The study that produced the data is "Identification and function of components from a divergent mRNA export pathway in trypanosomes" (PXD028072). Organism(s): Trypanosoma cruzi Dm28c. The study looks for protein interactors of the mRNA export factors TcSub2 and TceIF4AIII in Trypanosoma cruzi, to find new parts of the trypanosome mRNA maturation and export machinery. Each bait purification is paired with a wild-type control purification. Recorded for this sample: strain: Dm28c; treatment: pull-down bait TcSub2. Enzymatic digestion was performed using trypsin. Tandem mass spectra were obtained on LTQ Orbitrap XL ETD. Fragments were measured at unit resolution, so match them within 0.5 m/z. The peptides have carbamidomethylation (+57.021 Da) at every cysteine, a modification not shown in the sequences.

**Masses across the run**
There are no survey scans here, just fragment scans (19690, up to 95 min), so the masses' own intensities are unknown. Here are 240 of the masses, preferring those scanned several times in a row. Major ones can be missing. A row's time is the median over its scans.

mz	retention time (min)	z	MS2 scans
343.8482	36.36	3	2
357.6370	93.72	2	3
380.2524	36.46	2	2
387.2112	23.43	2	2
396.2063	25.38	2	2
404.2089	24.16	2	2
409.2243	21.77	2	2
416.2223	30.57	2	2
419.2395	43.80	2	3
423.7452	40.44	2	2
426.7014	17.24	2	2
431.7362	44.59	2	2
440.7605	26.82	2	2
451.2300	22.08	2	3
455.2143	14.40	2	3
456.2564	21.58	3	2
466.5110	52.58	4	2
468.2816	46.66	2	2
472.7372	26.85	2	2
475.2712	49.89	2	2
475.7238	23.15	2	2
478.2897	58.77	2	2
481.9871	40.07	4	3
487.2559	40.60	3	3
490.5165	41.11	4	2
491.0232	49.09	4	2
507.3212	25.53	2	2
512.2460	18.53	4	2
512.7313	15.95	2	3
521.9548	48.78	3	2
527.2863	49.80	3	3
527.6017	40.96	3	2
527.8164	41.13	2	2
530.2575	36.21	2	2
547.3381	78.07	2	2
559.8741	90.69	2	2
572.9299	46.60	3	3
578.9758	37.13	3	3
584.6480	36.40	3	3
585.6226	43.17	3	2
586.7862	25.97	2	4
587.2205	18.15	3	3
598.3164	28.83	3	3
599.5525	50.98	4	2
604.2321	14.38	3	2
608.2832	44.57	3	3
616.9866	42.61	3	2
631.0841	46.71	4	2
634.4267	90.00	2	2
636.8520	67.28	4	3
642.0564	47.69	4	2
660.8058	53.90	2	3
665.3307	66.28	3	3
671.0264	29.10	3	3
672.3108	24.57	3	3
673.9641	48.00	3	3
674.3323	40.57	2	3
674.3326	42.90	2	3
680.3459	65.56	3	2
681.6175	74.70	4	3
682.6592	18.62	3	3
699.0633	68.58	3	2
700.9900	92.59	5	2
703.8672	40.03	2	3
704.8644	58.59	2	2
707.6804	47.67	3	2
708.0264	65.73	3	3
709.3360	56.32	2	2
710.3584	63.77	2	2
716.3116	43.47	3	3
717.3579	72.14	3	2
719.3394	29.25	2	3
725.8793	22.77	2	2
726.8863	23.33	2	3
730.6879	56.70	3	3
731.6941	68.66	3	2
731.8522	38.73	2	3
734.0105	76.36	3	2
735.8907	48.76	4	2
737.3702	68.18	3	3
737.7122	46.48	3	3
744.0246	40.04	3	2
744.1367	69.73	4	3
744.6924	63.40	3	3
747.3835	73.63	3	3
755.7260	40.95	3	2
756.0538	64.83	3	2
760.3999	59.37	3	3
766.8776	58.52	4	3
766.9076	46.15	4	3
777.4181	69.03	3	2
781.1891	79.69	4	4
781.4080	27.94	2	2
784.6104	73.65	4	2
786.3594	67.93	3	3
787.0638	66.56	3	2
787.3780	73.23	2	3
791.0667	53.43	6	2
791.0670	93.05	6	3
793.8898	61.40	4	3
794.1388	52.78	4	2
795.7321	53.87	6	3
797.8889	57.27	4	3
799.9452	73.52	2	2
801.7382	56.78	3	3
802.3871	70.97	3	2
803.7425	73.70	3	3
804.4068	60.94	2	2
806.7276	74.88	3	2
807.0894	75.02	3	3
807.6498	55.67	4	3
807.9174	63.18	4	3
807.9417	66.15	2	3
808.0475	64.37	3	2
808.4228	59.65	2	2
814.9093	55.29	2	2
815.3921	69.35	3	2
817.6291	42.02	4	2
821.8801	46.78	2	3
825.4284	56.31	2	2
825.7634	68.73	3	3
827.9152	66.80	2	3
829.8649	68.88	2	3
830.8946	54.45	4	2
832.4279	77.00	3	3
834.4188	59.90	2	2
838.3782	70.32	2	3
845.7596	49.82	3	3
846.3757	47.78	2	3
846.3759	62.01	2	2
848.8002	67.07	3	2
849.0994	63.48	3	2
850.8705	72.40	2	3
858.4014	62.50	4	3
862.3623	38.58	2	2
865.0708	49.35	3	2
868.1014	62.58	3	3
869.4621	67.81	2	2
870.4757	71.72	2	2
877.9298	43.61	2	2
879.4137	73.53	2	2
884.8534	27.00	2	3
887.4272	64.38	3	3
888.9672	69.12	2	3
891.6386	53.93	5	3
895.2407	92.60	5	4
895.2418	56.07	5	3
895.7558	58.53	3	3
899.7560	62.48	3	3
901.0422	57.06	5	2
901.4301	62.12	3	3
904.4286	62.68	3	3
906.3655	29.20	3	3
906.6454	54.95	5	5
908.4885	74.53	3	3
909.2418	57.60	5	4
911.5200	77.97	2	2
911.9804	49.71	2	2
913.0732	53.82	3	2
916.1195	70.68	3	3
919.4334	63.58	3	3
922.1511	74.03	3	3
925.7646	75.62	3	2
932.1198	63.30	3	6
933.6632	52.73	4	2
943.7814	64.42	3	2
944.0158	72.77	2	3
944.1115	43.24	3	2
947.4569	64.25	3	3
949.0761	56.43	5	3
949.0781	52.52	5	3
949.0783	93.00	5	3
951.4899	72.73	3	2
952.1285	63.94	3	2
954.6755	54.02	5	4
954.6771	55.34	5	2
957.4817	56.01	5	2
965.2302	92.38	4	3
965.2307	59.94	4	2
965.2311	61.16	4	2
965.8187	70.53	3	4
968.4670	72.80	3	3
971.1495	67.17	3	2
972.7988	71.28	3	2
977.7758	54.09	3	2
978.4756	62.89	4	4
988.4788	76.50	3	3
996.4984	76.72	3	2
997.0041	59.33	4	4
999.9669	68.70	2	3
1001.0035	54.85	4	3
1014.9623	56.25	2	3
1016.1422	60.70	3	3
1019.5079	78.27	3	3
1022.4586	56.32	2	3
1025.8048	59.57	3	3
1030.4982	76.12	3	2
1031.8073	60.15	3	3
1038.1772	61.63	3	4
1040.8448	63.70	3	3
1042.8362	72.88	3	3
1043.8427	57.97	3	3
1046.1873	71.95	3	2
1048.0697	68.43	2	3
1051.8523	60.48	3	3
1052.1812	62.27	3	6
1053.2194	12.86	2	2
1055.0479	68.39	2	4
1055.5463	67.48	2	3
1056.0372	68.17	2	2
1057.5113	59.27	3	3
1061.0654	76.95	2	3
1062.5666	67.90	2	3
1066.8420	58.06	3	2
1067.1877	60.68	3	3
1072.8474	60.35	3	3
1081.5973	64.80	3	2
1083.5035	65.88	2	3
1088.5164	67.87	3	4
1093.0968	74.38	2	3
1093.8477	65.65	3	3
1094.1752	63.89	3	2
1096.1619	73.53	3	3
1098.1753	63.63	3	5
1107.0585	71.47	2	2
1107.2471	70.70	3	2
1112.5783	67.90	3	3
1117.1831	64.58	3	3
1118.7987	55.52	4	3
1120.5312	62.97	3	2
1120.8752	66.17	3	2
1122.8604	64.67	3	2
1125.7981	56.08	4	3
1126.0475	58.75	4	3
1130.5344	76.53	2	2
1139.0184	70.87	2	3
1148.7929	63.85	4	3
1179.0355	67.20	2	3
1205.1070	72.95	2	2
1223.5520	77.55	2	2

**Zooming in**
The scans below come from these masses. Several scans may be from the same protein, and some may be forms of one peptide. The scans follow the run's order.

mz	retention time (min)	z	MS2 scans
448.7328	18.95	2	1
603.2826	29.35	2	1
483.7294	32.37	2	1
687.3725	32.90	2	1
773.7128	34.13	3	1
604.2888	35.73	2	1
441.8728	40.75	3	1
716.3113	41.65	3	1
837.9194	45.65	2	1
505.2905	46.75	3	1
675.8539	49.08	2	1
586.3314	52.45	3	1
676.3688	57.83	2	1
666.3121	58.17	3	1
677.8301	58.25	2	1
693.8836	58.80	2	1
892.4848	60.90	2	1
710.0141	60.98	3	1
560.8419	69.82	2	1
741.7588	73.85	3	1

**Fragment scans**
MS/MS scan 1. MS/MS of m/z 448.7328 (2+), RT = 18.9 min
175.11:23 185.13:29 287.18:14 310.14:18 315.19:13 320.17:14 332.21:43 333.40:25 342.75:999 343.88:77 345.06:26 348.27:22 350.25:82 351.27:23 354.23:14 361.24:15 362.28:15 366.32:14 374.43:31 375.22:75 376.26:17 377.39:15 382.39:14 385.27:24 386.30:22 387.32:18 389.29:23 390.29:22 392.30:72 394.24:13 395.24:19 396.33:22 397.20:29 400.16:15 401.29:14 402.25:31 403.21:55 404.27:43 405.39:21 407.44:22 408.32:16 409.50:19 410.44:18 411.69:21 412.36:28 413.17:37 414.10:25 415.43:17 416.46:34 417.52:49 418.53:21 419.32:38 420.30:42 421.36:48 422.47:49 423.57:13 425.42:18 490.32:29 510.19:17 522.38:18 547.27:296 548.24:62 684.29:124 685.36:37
Best hit: LVHGDAER [99%]
From: Putative D-isomer specific 2-hydroxyacid dehydrogenase-protein (C4B63_20g1, A0A2V2VI36)
Peak identities: 175.11 [y1], 185.13 [a2], 332.21 [b3-18], 342.75 [y6^2], 350.25 [b3], 351.27 [b3 isotope], 375.22 [y3], 376.26 [y3 isotope], 389.29 [b4-18], 490.32 [y4], 547.27 [y5], 548.24 [y5 isotope], 684.29 [y6], 685.36 [y6 isotope]

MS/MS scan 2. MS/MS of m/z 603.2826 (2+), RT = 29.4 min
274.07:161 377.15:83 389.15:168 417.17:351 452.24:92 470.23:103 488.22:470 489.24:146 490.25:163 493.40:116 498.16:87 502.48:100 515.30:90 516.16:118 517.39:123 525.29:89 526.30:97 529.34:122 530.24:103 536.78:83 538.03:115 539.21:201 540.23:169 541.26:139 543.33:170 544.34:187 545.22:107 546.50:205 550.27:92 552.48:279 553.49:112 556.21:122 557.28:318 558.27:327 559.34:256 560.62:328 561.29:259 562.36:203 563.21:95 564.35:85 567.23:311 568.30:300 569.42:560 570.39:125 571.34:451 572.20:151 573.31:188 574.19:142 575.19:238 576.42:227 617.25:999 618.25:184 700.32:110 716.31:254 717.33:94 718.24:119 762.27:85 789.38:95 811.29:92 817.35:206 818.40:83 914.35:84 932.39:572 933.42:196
Best hit: LCDTVEAGQGR [99%]
From: Uncharacterized protein (C4B63_4g515, A0A2V2VY74)
Peak identities: 274.07 [b2], 389.15 [b3], 417.17 [y4], 488.22 [y5], 489.24 [y5 isotope], 490.25 [b4], 617.25 [y6], 618.25 [y6 isotope], 716.31 [y7], 717.33 [y7 isotope], 718.24 [b6], 789.38 [b7], 817.35 [y8], 818.40 [y8 isotope], 914.35 [y9-18], 932.39 [y9], 933.42 [y9 isotope]

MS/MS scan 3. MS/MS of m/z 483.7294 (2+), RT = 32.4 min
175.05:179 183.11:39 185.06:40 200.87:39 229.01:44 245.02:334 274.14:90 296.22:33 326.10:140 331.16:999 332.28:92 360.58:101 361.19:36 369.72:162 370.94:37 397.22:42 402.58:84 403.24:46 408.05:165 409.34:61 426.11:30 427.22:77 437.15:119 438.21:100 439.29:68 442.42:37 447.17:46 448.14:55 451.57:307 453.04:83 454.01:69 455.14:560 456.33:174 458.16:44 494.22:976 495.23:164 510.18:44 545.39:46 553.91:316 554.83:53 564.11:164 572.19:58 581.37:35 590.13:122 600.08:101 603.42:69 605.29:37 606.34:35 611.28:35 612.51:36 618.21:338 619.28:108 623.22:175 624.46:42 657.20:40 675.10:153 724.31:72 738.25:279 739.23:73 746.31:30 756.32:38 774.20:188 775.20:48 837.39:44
Best hit: EVDEYGVR [99%]
From: Putative D-isomer specific 2-hydroxyacid dehydrogenase-protein (C4B63_20g1, A0A2V2VI36)
Peak identities: 175.05 [y1], 229.01 [b2], 274.14 [y2], 326.10 [b3-18], 331.16 [y3], 360.58 [y6-18^2], 369.72 [y6^2], 455.14 [b4-18], 456.33 [b4-18 isotope], 494.22 [y4], 495.23 [y4 isotope], 605.29 [y5-18], 618.21 [b5-18], 619.28 [b5-18 isotope], 623.22 [y5], 675.10 [b6-18], 738.25 [y6], 739.23 [y6 isotope], 774.20 [b7-18], 775.20 [b7-18 isotope], 837.39 [y7]

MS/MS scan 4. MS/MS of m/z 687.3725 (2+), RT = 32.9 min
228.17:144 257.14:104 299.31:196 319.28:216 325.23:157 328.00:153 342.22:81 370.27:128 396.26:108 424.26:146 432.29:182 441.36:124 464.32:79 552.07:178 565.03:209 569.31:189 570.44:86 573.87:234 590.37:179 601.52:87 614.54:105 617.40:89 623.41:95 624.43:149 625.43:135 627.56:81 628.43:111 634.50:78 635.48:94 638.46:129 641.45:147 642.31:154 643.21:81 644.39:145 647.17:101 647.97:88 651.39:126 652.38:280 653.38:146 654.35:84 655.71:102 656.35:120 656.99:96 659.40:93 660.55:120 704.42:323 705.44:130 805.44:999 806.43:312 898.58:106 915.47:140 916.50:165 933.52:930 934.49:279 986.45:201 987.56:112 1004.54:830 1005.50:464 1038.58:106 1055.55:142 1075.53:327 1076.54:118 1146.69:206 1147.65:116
Best hit: LNAAAQTNSALATK [99%]
From: Superoxide dismutase (C3747_12g407, A0A2V2XFI7)
Peak identities: 228.17 [b2], 299.31 [b3], 319.28 [y3], 342.22 [a4], 370.27 [b4], 424.26 [b5-17], 432.29 [y4], 441.36 [b5], 569.31 [b6], 570.44 [b6 isotope], 573.87 [y12^2], 590.37 [y6], 652.38 [b7-18], 704.42 [y7], 705.44 [y7 isotope], 805.44 [y8], 806.43 [y8 isotope], 915.47 [y9-18], 916.50 [y9-17], 933.52 [y9], 934.49 [y9 isotope], 1004.54 [y10], 1005.50 [y10 isotope], 1038.58 [b11-17], 1055.55 [b11], 1075.53 [y11], 1076.54 [y11 isotope], 1146.69 [y12], 1147.65 [y12 isotope]

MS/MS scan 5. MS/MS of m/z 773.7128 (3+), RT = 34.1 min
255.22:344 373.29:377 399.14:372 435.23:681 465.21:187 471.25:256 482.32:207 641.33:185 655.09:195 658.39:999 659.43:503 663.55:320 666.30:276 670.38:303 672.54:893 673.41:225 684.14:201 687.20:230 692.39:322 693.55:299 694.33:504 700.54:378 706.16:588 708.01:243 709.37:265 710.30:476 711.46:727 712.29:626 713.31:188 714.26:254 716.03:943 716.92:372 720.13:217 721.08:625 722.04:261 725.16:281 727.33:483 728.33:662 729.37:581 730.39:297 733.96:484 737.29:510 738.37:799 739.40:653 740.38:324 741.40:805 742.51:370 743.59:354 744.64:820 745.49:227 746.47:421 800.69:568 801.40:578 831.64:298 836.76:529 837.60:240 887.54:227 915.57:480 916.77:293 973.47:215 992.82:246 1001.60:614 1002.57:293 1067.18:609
Best hit: SVMGDGTAVASPSSAPTASQAGNKK [90%]
From: Putative RNA-binding protein (C4B63_21g53, A0A2V2VGQ1)
Peak identities: 672.54 [y14^2], 716.03 [y15^2], 801.40 [y17^2], 836.76 [y18^2], 915.57 [y20^2], 973.47 [y21^2], 1001.60 [y10 or y22^2], 1067.18 [y23^2]

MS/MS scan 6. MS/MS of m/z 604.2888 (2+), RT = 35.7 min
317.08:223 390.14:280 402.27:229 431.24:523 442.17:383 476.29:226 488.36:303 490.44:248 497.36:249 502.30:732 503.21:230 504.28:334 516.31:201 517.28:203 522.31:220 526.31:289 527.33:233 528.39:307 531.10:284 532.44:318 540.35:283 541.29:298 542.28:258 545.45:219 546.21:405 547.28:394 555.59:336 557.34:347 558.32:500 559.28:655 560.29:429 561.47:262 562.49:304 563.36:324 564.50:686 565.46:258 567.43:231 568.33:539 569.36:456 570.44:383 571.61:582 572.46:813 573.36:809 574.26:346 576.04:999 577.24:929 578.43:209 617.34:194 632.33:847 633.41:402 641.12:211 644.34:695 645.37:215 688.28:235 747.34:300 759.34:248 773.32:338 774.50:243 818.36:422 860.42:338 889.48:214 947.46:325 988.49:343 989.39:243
Best hit: EAFSEAAANAAR [99%]
From: Putative RNA-binding protein (C4B63_21g53, A0A2V2VGQ1)
Peak identities: 317.08 [y3], 431.24 [y4], 502.30 [y5], 503.21 [y5 isotope], 504.28 [y10^2], 546.21 [b5-18], 573.36 [y6], 574.26 [y6 isotope], 617.34 [b6-18], 644.34 [y7], 645.37 [y7 isotope], 688.28 [b7-18], 759.34 [b8-18], 773.32 [y8], 860.42 [y9]

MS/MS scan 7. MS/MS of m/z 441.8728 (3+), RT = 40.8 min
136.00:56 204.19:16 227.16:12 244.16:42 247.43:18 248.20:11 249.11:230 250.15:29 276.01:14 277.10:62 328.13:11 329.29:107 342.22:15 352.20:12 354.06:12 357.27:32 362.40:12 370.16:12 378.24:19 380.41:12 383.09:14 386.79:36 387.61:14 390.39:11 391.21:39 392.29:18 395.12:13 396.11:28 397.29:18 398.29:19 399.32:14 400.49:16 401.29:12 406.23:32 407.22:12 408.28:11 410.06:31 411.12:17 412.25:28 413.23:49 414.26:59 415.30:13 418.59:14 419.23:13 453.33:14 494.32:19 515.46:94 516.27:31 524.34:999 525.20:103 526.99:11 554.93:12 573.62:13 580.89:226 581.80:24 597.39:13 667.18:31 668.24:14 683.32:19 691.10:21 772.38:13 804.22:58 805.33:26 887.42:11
Best hit: YLCDDYHLPK [99%]
From: Putative D-isomer specific 2-hydroxyacid dehydrogenase-protein (C4B63_20g1, A0A2V2VI36)
Peak identities: 244.16 [y2], 249.11 [a2], 277.10 [b2], 329.29 [y5^2], 357.27 [y3], 386.79 [y6^2], 515.46 [y8-18^2], 524.34 [y8^2], 580.89 [y9^2], 667.18 [b5], 668.24 [b5 isotope]

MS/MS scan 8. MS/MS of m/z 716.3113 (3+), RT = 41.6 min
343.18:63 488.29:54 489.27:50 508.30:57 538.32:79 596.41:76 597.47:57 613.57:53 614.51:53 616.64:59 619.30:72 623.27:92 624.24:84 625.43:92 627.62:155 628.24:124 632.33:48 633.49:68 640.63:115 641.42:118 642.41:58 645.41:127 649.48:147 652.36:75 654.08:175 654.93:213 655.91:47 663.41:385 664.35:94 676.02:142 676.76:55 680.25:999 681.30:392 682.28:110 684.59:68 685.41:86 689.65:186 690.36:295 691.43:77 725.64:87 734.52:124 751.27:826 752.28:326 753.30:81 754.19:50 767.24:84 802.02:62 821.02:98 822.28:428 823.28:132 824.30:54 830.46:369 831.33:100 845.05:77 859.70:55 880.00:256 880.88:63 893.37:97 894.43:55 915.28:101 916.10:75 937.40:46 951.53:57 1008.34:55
Best hit: not identified

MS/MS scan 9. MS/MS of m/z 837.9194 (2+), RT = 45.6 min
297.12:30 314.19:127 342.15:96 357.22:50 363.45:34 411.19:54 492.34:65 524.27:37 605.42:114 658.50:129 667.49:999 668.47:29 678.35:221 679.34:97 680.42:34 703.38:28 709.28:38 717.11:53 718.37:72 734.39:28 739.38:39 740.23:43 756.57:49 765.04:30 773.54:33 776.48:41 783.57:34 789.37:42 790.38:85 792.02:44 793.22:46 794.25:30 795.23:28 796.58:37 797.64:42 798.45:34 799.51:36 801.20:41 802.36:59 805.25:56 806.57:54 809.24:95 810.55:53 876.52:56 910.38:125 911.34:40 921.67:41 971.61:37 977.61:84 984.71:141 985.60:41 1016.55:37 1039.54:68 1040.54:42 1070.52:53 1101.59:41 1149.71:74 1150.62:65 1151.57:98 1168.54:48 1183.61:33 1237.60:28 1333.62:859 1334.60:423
Best hit: GAGGVPSGDTSAILESTR [99%]
From: Uncharacterized protein (C4B63_4g515, A0A2V2VY74)
Peak identities: 314.19 [a5], 342.15 [b5], 363.45 [y3], 411.19 [a6], 492.34 [y4], 605.42 [y5], 658.50 [y13-18^2], 667.49 [y13^2], 717.11 [y14^2], 718.37 [y6], 789.37 [y7], 799.51 [b10], 809.24 [y17^2], 876.52 [y8], 977.61 [y9], 1070.52 [b13], 1149.71 [y11], 1150.62 [y11 isotope], 1183.61 [b14], 1333.62 [y13], 1334.60 [y13 isotope]

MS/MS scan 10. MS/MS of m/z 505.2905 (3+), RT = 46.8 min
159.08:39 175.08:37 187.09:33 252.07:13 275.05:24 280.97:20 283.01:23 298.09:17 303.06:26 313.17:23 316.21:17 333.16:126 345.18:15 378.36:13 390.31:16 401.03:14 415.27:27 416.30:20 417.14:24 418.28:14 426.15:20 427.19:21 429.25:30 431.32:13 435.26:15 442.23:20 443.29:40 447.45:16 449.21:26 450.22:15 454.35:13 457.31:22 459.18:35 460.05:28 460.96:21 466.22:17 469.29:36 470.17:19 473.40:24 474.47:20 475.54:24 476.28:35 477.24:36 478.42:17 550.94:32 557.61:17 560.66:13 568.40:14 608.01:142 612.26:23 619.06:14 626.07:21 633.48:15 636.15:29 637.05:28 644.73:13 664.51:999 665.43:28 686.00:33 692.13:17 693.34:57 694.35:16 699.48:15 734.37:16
Best hit: SVLNLVEGNKLEAK [85%]
From: Uncharacterized protein (C4B63_4g515, A0A2V2VY74)
Peak identities: 159.08 [a2], 187.09 [b2], 442.23 [y4-18], 550.94 [y10^2], 608.01 [y11^2], 664.51 [y12^2]

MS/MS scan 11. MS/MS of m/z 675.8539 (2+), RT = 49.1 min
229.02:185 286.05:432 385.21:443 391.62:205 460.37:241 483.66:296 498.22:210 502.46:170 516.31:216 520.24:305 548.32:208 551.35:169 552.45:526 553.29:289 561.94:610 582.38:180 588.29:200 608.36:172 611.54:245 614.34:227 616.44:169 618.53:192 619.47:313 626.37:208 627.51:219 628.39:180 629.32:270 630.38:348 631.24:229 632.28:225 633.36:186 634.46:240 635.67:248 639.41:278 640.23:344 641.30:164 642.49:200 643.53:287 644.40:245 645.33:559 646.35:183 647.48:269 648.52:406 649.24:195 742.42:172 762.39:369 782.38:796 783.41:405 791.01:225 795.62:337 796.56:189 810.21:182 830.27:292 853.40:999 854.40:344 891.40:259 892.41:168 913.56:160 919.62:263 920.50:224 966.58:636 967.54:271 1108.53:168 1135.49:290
Best hit: (ac)-ADGVIAHEEVLR [99%]
From: LisH domain-containing protein (TCDM_07619, V5B9I2)
Peak identities: 229.02 [b2], 286.05 [b3], 385.21 [b4], 498.22 [b5], 516.31 [y4], 551.35 [b6-18], 561.94 [y10^2], 619.47 [y11^2], 645.33 [y5], 646.35 [y5 isotope], 782.38 [y6], 783.41 [y6 isotope], 853.40 [y7], 854.40 [y7 isotope], 966.58 [y8], 967.54 [y8 isotope]

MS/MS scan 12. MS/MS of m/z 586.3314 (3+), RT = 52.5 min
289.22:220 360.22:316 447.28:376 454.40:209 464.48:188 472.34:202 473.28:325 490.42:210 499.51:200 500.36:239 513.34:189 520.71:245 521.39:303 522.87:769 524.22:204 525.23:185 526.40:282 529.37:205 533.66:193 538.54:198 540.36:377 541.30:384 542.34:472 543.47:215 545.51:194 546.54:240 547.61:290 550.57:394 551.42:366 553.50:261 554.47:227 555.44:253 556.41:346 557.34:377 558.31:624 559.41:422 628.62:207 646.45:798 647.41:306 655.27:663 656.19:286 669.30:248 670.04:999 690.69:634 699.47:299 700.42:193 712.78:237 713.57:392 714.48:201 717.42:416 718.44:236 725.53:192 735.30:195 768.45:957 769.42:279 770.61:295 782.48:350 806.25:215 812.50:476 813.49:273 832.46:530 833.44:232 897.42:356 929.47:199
Best hit: LKDATAIVLDAAQSAAAK [99%]
From: Uncharacterized protein (C4B63_4g515, A0A2V2VY74)
Peak identities: 289.22 [y3], 360.22 [y4], 447.28 [y5], 454.40 [b9-18^2], 473.28 [y10^2], 522.87 [y11^2], 529.37 [b5], 556.41 [b11^2], 646.45 [y7], 647.41 [y7 isotope], 699.47 [b14^2 or y8-18], 713.57 [b7], 714.48 [b7 isotope], 717.42 [y8], 718.44 [y8 isotope], 770.61 [b16^2], 806.25 [b17^2], 812.50 [b8], 813.49 [b8 isotope], 832.46 [y9], 833.44 [y9 isotope]

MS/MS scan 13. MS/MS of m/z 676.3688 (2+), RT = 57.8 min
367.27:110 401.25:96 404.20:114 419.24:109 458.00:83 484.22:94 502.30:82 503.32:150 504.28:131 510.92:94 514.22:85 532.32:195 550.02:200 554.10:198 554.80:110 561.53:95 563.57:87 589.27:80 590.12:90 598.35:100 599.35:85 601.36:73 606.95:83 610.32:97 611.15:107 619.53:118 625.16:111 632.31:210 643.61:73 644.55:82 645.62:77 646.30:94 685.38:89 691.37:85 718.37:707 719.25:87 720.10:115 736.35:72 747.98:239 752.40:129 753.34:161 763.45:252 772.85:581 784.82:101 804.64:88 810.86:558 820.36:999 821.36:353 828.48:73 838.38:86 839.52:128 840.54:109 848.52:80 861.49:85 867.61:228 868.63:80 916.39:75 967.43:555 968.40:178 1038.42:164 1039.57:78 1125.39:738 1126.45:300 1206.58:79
Best hit: LLSAFGMEVTGVK [99%]
From: Putative D-isomer specific 2-hydroxyacid dehydrogenase-protein (C4B63_20g1, A0A2V2VI36)
Peak identities: 367.27 [b4-18], 404.20 [y4], 484.22 [y9^2], 503.32 [y5], 514.22 [b5-18], 532.32 [b5], 589.27 [b6], 632.31 [y6], 763.45 [y7], 820.36 [y8], 821.36 [y8 isotope], 967.43 [y9], 968.40 [y9 isotope], 1038.42 [y10], 1039.57 [y10 isotope], 1125.39 [y11], 1126.45 [y11 isotope]

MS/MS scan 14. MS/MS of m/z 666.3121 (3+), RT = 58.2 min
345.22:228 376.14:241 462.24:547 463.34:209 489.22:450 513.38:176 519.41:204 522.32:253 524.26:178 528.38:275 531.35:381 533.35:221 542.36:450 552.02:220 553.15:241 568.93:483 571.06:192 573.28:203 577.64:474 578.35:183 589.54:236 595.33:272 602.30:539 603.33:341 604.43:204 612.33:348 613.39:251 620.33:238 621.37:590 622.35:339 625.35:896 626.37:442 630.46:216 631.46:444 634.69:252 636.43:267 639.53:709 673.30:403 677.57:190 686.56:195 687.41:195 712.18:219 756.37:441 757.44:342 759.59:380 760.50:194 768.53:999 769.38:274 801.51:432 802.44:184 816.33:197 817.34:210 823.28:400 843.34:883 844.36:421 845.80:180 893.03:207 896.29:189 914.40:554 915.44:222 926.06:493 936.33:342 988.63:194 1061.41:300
Best hit: EAHADGGNALFASMYPAFK [99%]
From: Uncharacterized protein (C4B63_4g515, A0A2V2VY74)
Peak identities: 462.24 [y4], 463.34 [y4 isotope], 522.32 [y9-18^2], 524.26 [b5], 531.35 [y9^2], 533.35 [b11-18^2], 542.36 [b11^2], 553.15 [a6], 577.64 [b12^2], 621.37 [b13^2], 625.35 [y5], 626.37 [y5 isotope], 756.37 [y6], 768.53 [b15^2], 817.34 [b16^2], 823.28 [b9], 843.34 [y7], 844.36 [y7 isotope], 914.40 [y8], 915.44 [y8 isotope], 926.06 [b18^2], 936.33 [b10], 1061.41 [y9]

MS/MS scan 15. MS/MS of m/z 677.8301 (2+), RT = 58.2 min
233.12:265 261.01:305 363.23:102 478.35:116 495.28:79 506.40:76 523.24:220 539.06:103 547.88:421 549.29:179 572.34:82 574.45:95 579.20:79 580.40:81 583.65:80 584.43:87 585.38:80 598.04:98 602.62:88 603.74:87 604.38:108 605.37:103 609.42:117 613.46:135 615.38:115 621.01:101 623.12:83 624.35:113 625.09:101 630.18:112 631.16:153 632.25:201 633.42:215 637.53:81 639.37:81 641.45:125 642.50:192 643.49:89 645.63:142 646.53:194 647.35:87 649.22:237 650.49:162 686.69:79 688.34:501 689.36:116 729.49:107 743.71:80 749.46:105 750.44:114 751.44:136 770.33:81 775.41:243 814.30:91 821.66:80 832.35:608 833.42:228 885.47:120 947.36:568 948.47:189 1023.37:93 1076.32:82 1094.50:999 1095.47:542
Best hit: FLFDGSPIDESK [99%]
From: Small ubiquitin protein (TCDM_14309, V5BLK4)
Peak identities: 233.12 [a2], 261.01 [b2], 363.23 [y3], 478.35 [y4], 495.28 [a4], 523.24 [b4], 547.88 [y10^2], 580.40 [b5], 604.38 [y11^2], 649.22 [b6-18], 688.34 [y6], 689.36 [y6 isotope], 775.41 [y7], 832.35 [y8], 833.42 [y8 isotope], 947.36 [y9], 948.47 [y9 isotope], 1094.50 [y10], 1095.47 [y10 isotope]

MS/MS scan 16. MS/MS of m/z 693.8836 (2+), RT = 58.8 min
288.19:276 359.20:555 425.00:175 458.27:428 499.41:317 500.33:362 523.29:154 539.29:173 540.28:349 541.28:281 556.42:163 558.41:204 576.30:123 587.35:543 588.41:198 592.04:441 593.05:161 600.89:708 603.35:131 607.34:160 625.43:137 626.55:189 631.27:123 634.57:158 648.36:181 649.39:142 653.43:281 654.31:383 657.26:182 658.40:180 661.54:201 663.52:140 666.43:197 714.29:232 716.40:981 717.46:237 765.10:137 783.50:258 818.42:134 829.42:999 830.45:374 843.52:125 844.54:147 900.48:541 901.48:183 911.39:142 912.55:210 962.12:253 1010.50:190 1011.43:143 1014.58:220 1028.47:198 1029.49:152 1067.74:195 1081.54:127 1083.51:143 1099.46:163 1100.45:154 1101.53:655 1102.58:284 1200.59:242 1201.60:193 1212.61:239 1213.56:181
Best hit: SVVSNALEEVALR [99%]
From: Uncharacterized protein (C4B63_4g515, A0A2V2VY74)
Peak identities: 288.19 [y2], 359.20 [y3], 458.27 [y4], 540.28 [b6-18], 587.35 [y5], 588.41 [y5 isotope], 600.89 [y11^2], 654.31 [b7-17], 716.40 [y6], 717.46 [y6 isotope], 829.42 [y7], 830.45 [y7 isotope], 900.48 [y8], 901.48 [y8 isotope], 911.39 [b9-18], 1010.50 [b10-18], 1014.58 [y9], 1028.47 [b10], 1029.49 [b10 isotope], 1081.54 [b11-18], 1083.51 [y10-18], 1099.46 [b11], 1101.53 [y10], 1102.58 [y10 isotope], 1200.59 [y11], 1201.60 [y11 isotope], 1212.61 [b12], 1213.56 [b12 isotope]

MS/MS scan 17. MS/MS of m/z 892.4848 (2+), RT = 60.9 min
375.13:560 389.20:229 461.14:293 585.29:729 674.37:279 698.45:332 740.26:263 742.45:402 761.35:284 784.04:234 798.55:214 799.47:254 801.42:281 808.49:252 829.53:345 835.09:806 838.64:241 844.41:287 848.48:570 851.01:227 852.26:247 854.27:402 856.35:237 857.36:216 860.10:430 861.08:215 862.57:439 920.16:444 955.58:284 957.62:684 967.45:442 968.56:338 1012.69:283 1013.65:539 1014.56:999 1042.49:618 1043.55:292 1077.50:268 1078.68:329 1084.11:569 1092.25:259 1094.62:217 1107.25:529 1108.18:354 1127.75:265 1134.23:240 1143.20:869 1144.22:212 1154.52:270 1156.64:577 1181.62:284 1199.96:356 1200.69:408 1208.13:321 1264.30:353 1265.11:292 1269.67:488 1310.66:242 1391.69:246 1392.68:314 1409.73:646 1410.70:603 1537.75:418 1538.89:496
Best hit: SVQSLLNPATVAEVKPM [99%]
From: pyridoxal kinase (TCDM_01468, V5BPL8)
Peak identities: 375.13 [y3], 674.37 [y6], 742.45 [b7], 799.47 [y15^2], 856.35 [y8-18], 1042.49 [y10], 1043.55 [y10 isotope], 1156.64 [y11], 1181.62 [b12], 1269.67 [y12], 1310.66 [b13], 1391.69 [b14-18], 1409.73 [b14], 1410.70 [b14 isotope], 1537.75 [b15], 1538.89 [b15 isotope]

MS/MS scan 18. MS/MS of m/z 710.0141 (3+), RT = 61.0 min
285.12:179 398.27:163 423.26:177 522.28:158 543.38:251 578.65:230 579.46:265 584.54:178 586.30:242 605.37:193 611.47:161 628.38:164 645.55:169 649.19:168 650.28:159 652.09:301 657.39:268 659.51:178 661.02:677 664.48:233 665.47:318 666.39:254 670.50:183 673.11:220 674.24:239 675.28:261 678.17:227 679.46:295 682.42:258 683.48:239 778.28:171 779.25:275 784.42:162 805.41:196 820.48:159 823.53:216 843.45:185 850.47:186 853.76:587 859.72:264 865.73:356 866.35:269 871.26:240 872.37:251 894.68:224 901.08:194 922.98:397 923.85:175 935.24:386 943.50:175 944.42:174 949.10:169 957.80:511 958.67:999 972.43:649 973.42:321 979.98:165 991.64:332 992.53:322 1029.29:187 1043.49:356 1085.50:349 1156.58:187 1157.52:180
Best hit: NVAIADGEMAIAEEQYYIK [99%]
From: Paraflagellar rod protein 2 (C4B63_55g48, A0A2V2V0W2)
Peak identities: 285.12 [b3], 398.27 [b4], 423.26 [y3], 522.28 [y8^2], 543.38 [b11^2], 578.65 [y9^2 or b12^2], 586.30 [y4], 843.45 [y6], 853.76 [b16^2], 865.73 [y15^2], 935.24 [b17^2], 957.80 [y17^2], 972.43 [y7 or b10], 991.64 [b18^2], 1043.49 [y8], 1085.50 [b11], 1156.58 [y9 or b12]

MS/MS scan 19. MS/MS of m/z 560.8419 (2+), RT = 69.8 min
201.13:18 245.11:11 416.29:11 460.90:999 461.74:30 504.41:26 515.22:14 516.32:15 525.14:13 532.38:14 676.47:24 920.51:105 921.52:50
Best hit: LSPFLFVLGK [90%]
From: Cation transporter (TCDM_06385, V5BC34)
Peak identities: 201.13 [b2], 416.29 [y4], 460.90 [y8^2], 504.41 [y9^2], 676.47 [y6], 920.51 [y8], 921.52 [y8 isotope]

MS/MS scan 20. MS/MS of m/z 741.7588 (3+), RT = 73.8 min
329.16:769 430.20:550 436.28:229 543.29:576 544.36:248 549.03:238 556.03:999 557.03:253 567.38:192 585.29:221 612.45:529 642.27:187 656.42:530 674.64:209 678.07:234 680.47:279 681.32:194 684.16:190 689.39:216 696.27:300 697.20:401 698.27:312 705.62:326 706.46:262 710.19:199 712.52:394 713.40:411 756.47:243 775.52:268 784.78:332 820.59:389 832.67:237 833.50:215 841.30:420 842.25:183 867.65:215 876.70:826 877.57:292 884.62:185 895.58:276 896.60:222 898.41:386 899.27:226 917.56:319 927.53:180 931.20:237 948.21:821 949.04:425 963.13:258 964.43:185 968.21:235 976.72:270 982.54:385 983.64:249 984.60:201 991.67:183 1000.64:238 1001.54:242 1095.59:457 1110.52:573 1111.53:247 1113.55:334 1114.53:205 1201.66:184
Best hit: GTISILQSTVLPEEVLLTGPR [99%]
From: U3 snoRNA-associated protein UTP11 (TCDM_00576, V5BX19)
Peak identities: 329.16 [y3], 430.20 [y4], 543.29 [y5], 544.36 [y5 isotope], 556.03 [y10^2], 567.38 [b6-18], 585.29 [b6], 612.45 [y11^2], 656.42 [y6], 712.52 [y13^2], 713.40 [b7], 775.52 [b15-18^2], 784.78 [b15^2], 841.30 [b16^2], 876.70 [y16^2], 884.62 [y8], 948.21 [b18^2], 976.72 [y18^2 or b19^2], 1000.64 [b10], 1110.52 [y10], 1111.53 [y10 isotope], 1113.55 [b11], 1114.53 [b11 isotope]

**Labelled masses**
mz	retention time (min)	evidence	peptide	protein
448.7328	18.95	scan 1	LVHGDAER	Putative D-isomer specific 2-hydroxyacid dehydrogenase-protein (A0A2V2VI36)
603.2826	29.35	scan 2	LCDTVEAGQGR	Uncharacterized protein (A0A2V2VY74)
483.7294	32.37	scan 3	EVDEYGVR	Putative D-isomer specific 2-hydroxyacid dehydrogenase-protein (A0A2V2VI36)
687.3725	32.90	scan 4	LNAAAQTNSALATK	Superoxide dismutase (A0A2V2XFI7)
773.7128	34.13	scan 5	SVMGDGTAVASPSSAPTASQAGNKK	Putative RNA-binding protein (A0A2V2VGQ1)
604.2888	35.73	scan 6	EAFSEAAANAAR	Putative RNA-binding protein (A0A2V2VGQ1)
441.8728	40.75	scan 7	YLCDDYHLPK	Putative D-isomer specific 2-hydroxyacid dehydrogenase-protein (A0A2V2VI36)
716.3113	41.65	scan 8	no label	-
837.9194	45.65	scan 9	GAGGVPSGDTSAILESTR	Uncharacterized protein (A0A2V2VY74)
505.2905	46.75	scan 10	SVLNLVEGNKLEAK	Uncharacterized protein (A0A2V2VY74)
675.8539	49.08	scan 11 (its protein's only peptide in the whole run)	(ac)-ADGVIAHEEVLR	LisH domain-containing protein (V5B9I2) (rests on one peptide)
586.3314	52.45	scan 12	LKDATAIVLDAAQSAAAK	Uncharacterized protein (A0A2V2VY74)
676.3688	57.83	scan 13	LLSAFGMEVTGVK	Putative D-isomer specific 2-hydroxyacid dehydrogenase-protein (A0A2V2VI36)
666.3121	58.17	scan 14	EAHADGGNALFASMYPAFK	Uncharacterized protein (A0A2V2VY74)
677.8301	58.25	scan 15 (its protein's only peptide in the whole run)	FLFDGSPIDESK	Small ubiquitin protein (V5BLK4) (rests on one peptide)
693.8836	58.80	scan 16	SVVSNALEEVALR	Uncharacterized protein (A0A2V2VY74)
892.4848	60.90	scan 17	SVQSLLNPATVAEVKPM	pyridoxal kinase (V5BPL8)
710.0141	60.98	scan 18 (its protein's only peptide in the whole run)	NVAIADGEMAIAEEQYYIK	Paraflagellar rod protein 2 (A0A2V2V0W2) (rests on one peptide)
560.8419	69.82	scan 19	LSPFLFVLGK	Cation transporter (V5BC34)
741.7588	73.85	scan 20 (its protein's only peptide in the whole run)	GTISILQSTVLPEEVLLTGPR	U3 snoRNA-associated protein UTP11 (V5BX19) (rests on one peptide)

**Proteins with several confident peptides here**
- Scans 1, 3, 7 and 13: 4 peptides of Putative D-isomer specific 2-hydroxyacid dehydrogenase-protein (C4B63_20g1, A0A2V2VI36). These scans cover residues 66-75, 173-185 and 192-207 of its 340 residues.
- Scans 2, 9, 10, 12, 14 and 16: 6 peptides of Uncharacterized protein (C4B63_4g515, A0A2V2VY74). These scans cover residues 38-56, 145-176, 504-516, 595-612 and 738-748 of its 783 residues.
- Scans 5 and 6: 2 peptides of Putative RNA-binding protein (C4B63_21g53, A0A2V2VGQ1). These scans cover residues 11-22 and 374-398 of its 417 residues.